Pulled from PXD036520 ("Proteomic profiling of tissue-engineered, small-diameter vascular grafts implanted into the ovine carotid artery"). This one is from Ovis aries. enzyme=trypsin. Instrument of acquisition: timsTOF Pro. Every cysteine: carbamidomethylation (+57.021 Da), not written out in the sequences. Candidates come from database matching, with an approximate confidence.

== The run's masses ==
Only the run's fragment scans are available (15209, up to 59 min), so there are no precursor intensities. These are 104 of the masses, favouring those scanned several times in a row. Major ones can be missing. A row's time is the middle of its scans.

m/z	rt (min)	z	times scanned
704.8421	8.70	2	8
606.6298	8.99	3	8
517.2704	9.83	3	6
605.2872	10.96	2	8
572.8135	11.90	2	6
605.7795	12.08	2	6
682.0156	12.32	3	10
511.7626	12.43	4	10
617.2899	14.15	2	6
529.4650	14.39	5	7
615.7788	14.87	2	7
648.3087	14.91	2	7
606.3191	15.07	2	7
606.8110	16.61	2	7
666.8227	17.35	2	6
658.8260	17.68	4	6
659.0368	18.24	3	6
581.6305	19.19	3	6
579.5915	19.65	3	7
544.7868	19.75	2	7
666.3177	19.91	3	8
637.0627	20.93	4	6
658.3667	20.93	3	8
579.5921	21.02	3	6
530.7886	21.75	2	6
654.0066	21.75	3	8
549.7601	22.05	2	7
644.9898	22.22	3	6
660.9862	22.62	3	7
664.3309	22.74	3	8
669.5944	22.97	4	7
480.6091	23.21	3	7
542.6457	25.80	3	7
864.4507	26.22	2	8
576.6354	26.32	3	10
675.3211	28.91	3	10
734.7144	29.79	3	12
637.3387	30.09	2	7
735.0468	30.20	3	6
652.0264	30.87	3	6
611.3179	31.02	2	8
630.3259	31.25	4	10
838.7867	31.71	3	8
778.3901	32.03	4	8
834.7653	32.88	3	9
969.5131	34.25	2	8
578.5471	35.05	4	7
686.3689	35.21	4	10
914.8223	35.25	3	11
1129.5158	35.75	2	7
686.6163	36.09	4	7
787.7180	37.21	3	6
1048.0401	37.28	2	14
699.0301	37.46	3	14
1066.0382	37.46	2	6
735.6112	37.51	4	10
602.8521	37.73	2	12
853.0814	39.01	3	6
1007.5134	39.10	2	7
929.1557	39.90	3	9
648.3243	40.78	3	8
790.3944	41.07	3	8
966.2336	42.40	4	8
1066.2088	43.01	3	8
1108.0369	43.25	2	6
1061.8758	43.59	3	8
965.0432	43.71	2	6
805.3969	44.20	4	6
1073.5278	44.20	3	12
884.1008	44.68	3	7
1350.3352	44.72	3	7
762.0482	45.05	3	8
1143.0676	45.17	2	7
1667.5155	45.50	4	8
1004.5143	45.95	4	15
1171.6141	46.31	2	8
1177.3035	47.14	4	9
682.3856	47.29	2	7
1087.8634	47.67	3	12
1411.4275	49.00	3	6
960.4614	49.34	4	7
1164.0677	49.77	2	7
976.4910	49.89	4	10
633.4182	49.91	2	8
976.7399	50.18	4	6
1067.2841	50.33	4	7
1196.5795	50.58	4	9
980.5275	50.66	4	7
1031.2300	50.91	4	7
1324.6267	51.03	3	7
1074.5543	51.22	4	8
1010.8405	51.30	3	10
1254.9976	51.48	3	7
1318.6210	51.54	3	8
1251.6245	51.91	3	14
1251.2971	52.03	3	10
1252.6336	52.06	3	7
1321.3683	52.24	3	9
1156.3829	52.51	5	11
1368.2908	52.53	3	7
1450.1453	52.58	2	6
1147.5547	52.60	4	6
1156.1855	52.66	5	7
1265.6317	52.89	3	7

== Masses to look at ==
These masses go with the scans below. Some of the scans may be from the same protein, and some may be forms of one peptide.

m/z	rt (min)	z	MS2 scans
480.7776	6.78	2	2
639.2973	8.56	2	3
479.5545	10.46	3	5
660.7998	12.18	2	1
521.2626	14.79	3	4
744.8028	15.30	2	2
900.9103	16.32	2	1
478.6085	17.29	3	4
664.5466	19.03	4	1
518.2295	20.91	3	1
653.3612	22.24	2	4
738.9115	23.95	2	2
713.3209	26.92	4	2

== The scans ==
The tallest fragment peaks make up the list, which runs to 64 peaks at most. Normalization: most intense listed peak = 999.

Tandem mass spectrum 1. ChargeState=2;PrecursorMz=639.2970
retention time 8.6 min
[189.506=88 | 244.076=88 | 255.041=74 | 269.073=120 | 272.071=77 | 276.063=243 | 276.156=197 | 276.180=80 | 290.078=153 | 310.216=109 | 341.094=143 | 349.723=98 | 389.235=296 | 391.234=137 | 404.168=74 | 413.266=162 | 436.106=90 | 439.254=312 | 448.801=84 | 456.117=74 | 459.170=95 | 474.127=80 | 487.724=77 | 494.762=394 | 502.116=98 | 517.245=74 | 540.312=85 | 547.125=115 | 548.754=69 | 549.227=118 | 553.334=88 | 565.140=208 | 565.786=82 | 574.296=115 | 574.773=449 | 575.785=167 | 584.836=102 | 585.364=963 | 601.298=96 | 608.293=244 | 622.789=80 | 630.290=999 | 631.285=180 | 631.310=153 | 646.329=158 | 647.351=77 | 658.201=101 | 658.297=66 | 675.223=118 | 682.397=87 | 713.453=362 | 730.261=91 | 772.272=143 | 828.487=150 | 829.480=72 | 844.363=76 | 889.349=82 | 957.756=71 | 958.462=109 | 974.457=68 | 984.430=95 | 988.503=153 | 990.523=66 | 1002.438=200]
Best candidate: ECCDKPVLEK
Estimated probability: 99%
From: Albumin (ALB, P14639)
Peak assignments: 272.071 (b2-H2O), 276.063 (CD internal), 276.156 (y2), 290.078 (b2), 389.235 (y3), 439.254 (PVLE internal), 494.762 (y8^2), 547.125 (b4-H2O), 565.140 (b4), 574.773 (y9^2), 585.364 (y5), 630.290 (parent-H2O^2), 675.223 (b5-H2O), 713.453 (y6), 772.272 (b6-H2O), 828.487 (y7), 889.349 (b7), 984.430 (b8-H2O), 988.503 (y8), 1002.438 (b8)

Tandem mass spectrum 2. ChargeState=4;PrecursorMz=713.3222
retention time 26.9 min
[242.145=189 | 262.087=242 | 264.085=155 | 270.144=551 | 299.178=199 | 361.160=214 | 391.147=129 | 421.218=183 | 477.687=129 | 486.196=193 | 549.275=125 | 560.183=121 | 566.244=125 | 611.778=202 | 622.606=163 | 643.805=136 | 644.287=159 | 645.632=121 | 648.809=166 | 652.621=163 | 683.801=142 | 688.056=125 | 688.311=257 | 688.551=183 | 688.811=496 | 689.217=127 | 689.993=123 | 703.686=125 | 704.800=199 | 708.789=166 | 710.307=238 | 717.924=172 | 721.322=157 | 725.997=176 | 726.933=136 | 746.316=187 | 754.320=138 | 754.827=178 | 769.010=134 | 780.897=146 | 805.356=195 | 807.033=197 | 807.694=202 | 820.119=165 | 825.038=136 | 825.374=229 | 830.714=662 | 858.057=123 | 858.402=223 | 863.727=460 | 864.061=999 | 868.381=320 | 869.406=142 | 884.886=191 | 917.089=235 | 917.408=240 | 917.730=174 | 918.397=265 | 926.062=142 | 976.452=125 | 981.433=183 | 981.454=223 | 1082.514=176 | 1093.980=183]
Best candidate: TCVADESHAGCDKSLHTLFGDELCK
Estimated probability: 90%
From: Albumin (ALB, P14639)
Peak assignments: 262.087 (b2), 361.160 (b3), 486.196 (b9^2), 549.275 (y4), 688.056 (y24^4), 688.311 (y24^4 iso1), 721.322 (y6), 807.033 (y21^3), 830.714 (y22^3), 863.727 (y23^3), 864.061 (y23^3 iso1), 868.381 (y7), 884.886 (b16^2), 917.089 (y24^3), 981.454 (y8), 1082.514 (y9), 1093.980 (b20^2)

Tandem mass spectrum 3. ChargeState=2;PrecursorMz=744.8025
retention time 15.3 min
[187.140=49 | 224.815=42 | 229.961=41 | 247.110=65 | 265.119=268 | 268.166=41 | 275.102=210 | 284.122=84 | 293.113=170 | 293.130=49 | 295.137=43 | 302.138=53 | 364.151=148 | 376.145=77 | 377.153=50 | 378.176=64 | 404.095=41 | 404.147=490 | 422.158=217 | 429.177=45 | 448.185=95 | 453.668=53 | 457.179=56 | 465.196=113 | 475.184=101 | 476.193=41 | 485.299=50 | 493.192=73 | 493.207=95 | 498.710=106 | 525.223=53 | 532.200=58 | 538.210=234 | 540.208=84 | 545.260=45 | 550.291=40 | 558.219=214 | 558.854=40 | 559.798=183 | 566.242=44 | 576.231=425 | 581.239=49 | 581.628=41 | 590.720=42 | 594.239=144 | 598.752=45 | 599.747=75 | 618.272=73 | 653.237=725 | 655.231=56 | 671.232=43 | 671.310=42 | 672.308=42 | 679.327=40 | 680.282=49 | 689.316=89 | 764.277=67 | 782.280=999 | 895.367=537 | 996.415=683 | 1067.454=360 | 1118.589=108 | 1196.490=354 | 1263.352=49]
Best candidate: EYEATLEDCCAK
Estimated probability: 99%
From: Albumin (ALB, P14639)
Peak assignments: 265.119 (a2), 275.102 (b2-H2O), 293.113 (b2), 364.151 (YEA internal), 378.176 (y3), 404.147 (b3-H2O), 422.158 (b3), 448.185 (y7^2), 465.196 (a4), 475.184 (b4-H2O), 493.192 (b4), 498.710 (y8^2), 525.223 (y9-H2O^2), 538.210 (y4), 566.242 (a5), 576.231 (b5-H2O), 594.239 (b5), 598.752 (y10^2), 653.237 (y5), 680.282 (y11^2), 689.316 (b6-H2O), 764.277 (y6-H2O), 782.280 (y6), 895.367 (y7), 996.415 (y8), 1067.454 (y9), 1196.490 (y10)

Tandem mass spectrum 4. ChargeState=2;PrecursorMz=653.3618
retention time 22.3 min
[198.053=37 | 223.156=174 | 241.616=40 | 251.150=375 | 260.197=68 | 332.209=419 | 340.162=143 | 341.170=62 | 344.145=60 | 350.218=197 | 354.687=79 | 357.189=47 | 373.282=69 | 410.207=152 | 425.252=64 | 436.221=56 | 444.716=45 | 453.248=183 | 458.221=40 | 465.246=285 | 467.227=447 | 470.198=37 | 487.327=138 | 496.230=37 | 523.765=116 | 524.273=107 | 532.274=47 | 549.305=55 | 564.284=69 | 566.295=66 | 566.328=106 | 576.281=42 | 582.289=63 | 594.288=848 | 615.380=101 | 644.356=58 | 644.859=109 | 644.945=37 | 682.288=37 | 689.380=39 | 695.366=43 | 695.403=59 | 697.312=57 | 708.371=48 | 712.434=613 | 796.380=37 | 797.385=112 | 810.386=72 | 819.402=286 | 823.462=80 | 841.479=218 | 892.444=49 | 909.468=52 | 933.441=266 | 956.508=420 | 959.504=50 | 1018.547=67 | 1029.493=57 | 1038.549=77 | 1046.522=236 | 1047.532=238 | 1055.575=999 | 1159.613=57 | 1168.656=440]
Best candidate: HLVDEPQNLIK
Estimated probability: 99%
From: Albumin (ALB, P14639)
Peak assignments: 223.156 (a2), 251.150 (b2), 260.197 (y2), 332.209 (b3-H2O), 340.162 (PQN internal), 344.145 (VDE internal), 350.218 (b3), 373.282 (y3), 410.207 (b7^2), 453.248 (PQNL internal), 458.221 (b8-H2O^2), 465.246 (b4), 467.227 (b8^2), 487.327 (y4), 523.765 (b9^2), 566.295 (a5), 566.328 (PQNLI internal), 576.281 (b5-H2O), 594.288 (b5), 615.380 (y5), 644.356 (parent-H2O^2), 695.403 (y6-NH3), 712.434 (y6), 819.402 (b7), 823.462 (y7-H2O), 841.479 (y7), 933.441 (b8), 956.508 (y8), 1029.493 (b9-NH3), 1038.549 (y9-NH3), 1046.522 (b9), 1047.532 (b9 iso1), 1055.575 (y9), 1159.613 (b10), 1168.656 (y10)

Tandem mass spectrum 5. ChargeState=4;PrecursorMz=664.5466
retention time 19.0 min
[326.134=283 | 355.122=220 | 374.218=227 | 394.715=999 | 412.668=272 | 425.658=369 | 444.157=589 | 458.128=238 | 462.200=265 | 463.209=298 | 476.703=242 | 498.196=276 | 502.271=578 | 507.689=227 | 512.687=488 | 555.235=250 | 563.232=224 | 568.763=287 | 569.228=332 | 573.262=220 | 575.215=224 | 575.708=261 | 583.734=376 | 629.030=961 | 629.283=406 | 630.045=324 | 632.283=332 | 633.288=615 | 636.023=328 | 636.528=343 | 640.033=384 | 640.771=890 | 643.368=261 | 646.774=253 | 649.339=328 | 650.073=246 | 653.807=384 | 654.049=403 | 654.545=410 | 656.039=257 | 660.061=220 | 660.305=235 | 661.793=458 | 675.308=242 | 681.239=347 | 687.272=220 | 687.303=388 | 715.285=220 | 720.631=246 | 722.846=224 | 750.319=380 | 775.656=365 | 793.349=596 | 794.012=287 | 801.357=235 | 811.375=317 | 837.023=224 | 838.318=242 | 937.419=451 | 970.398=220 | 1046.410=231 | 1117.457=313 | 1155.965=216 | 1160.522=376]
Best candidate: unknown

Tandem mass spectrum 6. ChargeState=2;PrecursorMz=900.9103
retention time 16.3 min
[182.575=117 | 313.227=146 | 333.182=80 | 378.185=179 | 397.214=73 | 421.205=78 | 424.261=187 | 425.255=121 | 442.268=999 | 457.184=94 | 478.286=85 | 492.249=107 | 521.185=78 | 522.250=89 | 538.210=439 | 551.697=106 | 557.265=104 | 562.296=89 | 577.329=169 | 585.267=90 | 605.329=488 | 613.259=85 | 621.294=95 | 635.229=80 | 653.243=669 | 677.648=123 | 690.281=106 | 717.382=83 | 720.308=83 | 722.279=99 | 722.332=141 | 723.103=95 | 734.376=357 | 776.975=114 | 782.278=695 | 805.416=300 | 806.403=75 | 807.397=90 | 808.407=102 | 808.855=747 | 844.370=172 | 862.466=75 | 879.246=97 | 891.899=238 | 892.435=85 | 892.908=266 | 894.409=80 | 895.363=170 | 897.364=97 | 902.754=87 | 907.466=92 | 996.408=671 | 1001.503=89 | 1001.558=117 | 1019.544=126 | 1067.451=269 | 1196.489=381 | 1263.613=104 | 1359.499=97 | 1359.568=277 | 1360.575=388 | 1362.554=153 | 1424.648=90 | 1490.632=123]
Compared with scan 3, the neutral mass is about 312.22 Da heavier. Shared peaks include that scan's y3, y4, y5, y6, y7, y8, y9 and y10. Moved by the same mass: that scan's b2 to 605.329 (b5 here), b3 to 734.376 (b6 here), b4 to 805.416 (b7 here).
Best candidate: LAKEYEATLEDCCAK
Estimated probability: 99%
From: Albumin (ALB, P14639)
Peak assignments: 313.227 (b3), 378.185 (y3), 424.261 (b4-H2O), 442.268 (b4), 492.249 (AKEY internal), 521.185 (y4-NH3), 538.210 (y4), 605.329 (b5), 635.229 (y5-H2O), 653.243 (y5), 734.376 (b6), 782.278 (y6), 805.416 (b7), 808.855 (y13^2), 844.370 (y14^2), 891.899 (parent-H2O^2), 895.363 (y7), 996.408 (y8), 1019.544 (b9), 1067.451 (y9), 1196.489 (y10), 1263.613 (b11), 1359.568 (y11), 1360.575 (y11 iso1)

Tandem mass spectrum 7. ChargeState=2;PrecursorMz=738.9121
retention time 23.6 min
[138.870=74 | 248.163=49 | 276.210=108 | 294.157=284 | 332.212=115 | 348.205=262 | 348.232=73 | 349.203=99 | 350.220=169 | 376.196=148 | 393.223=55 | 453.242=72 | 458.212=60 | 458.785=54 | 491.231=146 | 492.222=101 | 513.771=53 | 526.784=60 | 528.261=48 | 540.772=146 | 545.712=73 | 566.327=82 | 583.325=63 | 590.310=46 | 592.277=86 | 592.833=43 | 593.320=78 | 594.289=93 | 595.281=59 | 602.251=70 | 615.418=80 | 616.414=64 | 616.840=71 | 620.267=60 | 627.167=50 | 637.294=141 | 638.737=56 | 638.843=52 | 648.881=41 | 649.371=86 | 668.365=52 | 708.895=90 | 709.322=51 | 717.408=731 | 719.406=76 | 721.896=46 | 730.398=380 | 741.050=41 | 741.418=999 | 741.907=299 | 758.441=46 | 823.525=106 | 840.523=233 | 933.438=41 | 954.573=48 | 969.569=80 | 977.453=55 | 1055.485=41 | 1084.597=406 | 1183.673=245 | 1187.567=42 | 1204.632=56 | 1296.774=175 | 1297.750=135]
Best candidate: [+43.0058]-HLVDEPQNLIKK
Estimated probability: 90%
From: Albumin (ALB, P14639)
Peak assignments: 294.157 (b2), 393.223 (b3), 453.242 (PQNL internal), 566.327 (PQNLI internal), 583.325 (y10-H2O^2), 615.418 (y5), 637.294 (b5), 648.881 (y11^2), 730.398 (parent-NH3^2), 840.523 (y7), 969.569 (y8), 1084.597 (y9), 1183.673 (y10)

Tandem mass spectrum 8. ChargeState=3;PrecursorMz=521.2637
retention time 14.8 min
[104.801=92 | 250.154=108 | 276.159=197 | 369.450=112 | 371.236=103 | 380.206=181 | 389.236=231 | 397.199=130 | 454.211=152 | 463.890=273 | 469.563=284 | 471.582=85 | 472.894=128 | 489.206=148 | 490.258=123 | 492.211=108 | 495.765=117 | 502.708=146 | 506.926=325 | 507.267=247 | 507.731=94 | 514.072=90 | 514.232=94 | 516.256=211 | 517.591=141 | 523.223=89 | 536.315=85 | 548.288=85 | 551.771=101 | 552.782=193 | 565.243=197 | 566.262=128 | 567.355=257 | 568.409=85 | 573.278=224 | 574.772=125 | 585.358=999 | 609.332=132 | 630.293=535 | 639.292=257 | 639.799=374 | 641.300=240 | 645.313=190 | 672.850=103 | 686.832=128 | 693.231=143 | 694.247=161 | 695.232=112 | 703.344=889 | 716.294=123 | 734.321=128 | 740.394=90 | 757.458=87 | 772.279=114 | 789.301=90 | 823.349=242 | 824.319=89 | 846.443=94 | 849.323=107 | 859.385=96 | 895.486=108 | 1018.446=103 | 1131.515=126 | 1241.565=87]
Relative to scan 1, the neutral mass is about 284.19 Da heavier. Recurring here: that scan's y2, y3, y5 and y9^2. Moved by the same mass: that scan's b4 to 849.323 (b6 here).
Best candidate: [+43.0058]-LKECCDKPVLEK
Estimated probability: 85%
From: Albumin (ALB, P14639)
Peak assignments: 276.159 (y2), 371.236 (y3-H2O), 389.236 (y3), 489.206 (b7^2), 566.262 (y9-NH3^2), 567.355 (y5-H2O), 574.772 (y9^2), 585.358 (y5), 630.293 (y10-H2O^2), 639.292 (y10^2), 703.344 (y11^2), 716.294 (b5-H2O), 849.323 (b6), 1131.515 (y9-NH3)

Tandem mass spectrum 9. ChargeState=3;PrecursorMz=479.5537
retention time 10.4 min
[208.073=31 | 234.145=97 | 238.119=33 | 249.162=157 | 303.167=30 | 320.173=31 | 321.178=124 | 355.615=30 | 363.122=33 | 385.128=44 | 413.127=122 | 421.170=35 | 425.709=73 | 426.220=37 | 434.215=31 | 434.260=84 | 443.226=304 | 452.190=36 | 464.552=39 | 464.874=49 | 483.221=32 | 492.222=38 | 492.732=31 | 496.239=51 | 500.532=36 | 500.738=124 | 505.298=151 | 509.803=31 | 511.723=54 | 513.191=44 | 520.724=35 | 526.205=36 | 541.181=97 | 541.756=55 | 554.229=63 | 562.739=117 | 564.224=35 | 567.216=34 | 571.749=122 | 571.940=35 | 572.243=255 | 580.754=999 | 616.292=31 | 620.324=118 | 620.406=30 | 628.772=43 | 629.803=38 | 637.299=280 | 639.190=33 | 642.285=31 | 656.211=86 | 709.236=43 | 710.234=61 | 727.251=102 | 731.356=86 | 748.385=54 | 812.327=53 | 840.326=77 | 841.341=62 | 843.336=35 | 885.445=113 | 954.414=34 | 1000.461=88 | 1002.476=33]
Best candidate: YICDHQDALSSK
Estimated probability: 99%
From: Albumin (ALB, P14639)
Peak assignments: 234.145 (y2), 249.162 (a2), 303.167 (y3-H2O), 321.178 (y3), 434.215 (y8-H2O^2), 434.260 (y4), 443.226 (y8^2), 452.190 (HQDA internal), 492.222 (y9-NH3^2), 500.738 (y9^2), 505.298 (y5), 526.205 (ICDH internal), 541.181 (CDHQ internal), 571.749 (y10-H2O^2), 572.243 (y10-NH3^2), 580.754 (y10^2), 620.324 (y6), 637.299 (y11^2), 731.356 (y7-NH3), 748.385 (y7), 885.445 (y8), 1000.461 (y9)

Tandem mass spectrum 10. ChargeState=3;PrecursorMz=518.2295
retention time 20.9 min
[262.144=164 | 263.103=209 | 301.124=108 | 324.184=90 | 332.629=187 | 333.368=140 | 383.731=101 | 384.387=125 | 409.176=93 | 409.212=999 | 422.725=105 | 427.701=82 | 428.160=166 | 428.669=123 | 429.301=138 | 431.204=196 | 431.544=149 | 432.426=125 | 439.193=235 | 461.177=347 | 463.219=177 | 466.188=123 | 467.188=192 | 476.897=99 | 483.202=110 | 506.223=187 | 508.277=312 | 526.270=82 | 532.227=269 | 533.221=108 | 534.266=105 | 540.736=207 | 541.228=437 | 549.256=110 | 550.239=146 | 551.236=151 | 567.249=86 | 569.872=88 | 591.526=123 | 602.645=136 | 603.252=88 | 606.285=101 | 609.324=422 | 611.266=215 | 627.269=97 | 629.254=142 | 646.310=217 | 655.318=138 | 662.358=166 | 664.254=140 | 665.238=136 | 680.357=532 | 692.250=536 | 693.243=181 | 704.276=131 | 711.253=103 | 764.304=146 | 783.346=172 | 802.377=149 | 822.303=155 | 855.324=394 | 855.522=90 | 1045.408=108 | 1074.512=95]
Best candidate: EDPHACYATVFDK
Estimated probability: 99%
From: Albumin (ALB, P14639)
Peak assignments: 262.144 (y2), 409.212 (y3), 428.160 (b7-H2O^2), 461.177 (b4-H2O), 463.219 (TVFD internal), 466.188 (PHAC internal), 508.277 (y4), 532.227 (b5-H2O), 550.239 (b5), 606.285 (y10^2), 609.324 (y5), 629.254 (PHACY internal), 662.358 (y6-H2O), 680.357 (y6), 692.250 (b6-H2O), 855.324 (b7-H2O), 1045.408 (b9), 1074.512 (y9)

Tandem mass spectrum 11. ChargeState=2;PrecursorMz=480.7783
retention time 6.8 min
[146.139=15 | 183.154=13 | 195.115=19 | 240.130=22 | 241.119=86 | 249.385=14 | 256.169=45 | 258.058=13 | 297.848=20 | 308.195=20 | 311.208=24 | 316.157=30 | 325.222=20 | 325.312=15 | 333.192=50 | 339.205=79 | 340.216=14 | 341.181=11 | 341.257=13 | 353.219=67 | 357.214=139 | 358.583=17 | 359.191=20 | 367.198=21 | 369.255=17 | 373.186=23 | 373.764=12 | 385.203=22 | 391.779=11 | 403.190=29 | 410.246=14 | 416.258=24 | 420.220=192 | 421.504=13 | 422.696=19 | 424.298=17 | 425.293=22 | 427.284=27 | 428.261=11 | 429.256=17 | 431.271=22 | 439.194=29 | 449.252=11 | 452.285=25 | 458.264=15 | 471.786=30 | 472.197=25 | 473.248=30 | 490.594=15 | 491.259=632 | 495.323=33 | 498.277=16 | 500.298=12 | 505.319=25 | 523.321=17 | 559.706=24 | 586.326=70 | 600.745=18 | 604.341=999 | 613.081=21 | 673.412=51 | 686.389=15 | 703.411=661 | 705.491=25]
Best candidate: EKVLASSAR
Estimated probability: 99%
From: Albumin (ALB, P14639)
Peak assignments: 241.119 (b2-NH3), 316.157 (y3-NH3), 333.192 (y3), 339.205 (b3-H2O), 341.257 (KVL internal), 357.214 (b3), 359.191 (LASS internal), 385.203 (b8-NH3^2), 403.190 (y4-NH3), 416.258 (y8^2), 420.220 (y4), 452.285 (b4-H2O), 473.248 (y5-H2O), 491.259 (y5), 523.321 (b5-H2O), 586.326 (y6-H2O), 604.341 (y6), 686.389 (y7-NH3), 703.411 (y7)

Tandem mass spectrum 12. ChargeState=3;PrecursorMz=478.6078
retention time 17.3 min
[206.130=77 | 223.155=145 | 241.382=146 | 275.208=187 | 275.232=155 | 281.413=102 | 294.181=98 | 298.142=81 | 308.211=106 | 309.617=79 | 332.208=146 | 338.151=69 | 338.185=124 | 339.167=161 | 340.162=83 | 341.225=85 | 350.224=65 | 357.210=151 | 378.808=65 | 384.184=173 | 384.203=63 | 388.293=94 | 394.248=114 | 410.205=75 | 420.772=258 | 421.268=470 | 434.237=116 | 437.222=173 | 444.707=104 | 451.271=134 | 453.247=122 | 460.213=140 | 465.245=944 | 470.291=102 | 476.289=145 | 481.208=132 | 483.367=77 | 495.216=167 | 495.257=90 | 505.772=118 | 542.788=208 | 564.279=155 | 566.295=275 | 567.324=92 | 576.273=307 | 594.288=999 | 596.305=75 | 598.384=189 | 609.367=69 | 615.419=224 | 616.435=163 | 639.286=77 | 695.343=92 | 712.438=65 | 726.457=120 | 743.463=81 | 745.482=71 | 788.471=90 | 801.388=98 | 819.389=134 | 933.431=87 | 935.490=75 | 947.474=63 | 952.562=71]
Against scan 7, the neutral mass is about 43.01 Da lighter. Shared peaks include that scan's y5. Moved by the same mass: scan 7's b3 to 350.224, b5 to 594.288.
Best candidate: HLVDEPQNLIKK
Estimated probability: 99%
From: Albumin (ALB, P14639)
Peak assignments: 223.155 (a2), 275.208 (y2), 308.211 (y5^2), 332.208 (b3-H2O), 340.162 (PQN internal), 350.224 (b3), 388.293 (y3), 410.205 (b7^2), 420.772 (y7^2), 453.247 (PQNL internal), 465.245 (b4), 476.289 (y8-H2O^2), 483.367 (y4-H2O), 566.295 (a5), 576.273 (b5-H2O), 594.288 (b5), 598.384 (y5-NH3), 615.419 (y5), 726.457 (y6-NH3), 743.463 (y6), 801.388 (b7-H2O), 819.389 (b7), 933.431 (b8), 952.562 (y8-NH3)

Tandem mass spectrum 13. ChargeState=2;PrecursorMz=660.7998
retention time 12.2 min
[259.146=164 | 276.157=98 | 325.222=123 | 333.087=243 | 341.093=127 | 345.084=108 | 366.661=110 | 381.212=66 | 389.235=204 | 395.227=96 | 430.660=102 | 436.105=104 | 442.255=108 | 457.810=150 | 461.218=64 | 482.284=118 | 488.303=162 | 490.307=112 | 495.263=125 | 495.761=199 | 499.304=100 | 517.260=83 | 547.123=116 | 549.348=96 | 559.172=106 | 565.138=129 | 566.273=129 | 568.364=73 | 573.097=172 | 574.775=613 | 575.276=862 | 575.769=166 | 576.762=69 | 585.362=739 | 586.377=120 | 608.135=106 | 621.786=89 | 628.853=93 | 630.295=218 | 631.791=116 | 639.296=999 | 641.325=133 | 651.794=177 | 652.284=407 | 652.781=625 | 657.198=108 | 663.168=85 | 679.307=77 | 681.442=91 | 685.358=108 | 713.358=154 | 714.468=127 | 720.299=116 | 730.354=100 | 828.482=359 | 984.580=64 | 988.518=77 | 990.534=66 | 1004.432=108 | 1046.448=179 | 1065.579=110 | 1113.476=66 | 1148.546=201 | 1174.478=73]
Against scan 1, this peptide measures about 43.01 Da heavier. Recurring here: scan 1's y2, y3, y5, y7, y8 and y9^2. Moved by the same mass: that scan's b2 to 333.087, b4 to 608.135.
Best candidate: [+43.0058]-ECCDKPVLEK
Estimated probability: 90%
From: Albumin (ALB, P14639)
Peak assignments: 276.157 (y2), 325.222 (KPV internal), 333.087 (b2), 389.235 (y3), 488.303 (y4), 566.273 (y9-NH3^2), 574.775 (y9^2), 575.276 (y9^2 iso1), 585.362 (y5), 608.135 (b4), 651.794 (parent-H2O^2), 652.284 (parent-NH3^2), 652.781 (parent-NH3^2 iso1), 828.482 (y7), 988.518 (y8), 1148.546 (y9), 1174.478 (b9)

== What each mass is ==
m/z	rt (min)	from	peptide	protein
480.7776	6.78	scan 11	EKVLASSAR	ALB
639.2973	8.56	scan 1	ECCDKPVLEK	ALB
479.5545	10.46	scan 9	YICDHQDALSSK	ALB
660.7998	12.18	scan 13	[+43.0058]-ECCDKPVLEK	ALB
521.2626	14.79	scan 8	[+43.0058]-LKECCDKPVLEK	ALB
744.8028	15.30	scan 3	EYEATLEDCCAK	ALB
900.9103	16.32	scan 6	LAKEYEATLEDCCAK	ALB
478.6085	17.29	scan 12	HLVDEPQNLIKK	ALB
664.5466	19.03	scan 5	unknown	-
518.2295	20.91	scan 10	EDPHACYATVFDK	ALB
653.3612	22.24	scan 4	HLVDEPQNLIK	ALB
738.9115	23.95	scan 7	[+43.0058]-HLVDEPQNLIKK	ALB
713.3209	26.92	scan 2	TCVADESHAGCDKSLHTLFGDELCK	ALB

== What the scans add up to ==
- Scans 1, 2, 3, 4, 6, 7, 8, 9, 10, 11, 12 and 13: 10 peptides of Albumin (ALB, P14639). These scans cover residues 76-100, 210-218, 286-309, 372-399 and 402-413 of its 607 residues.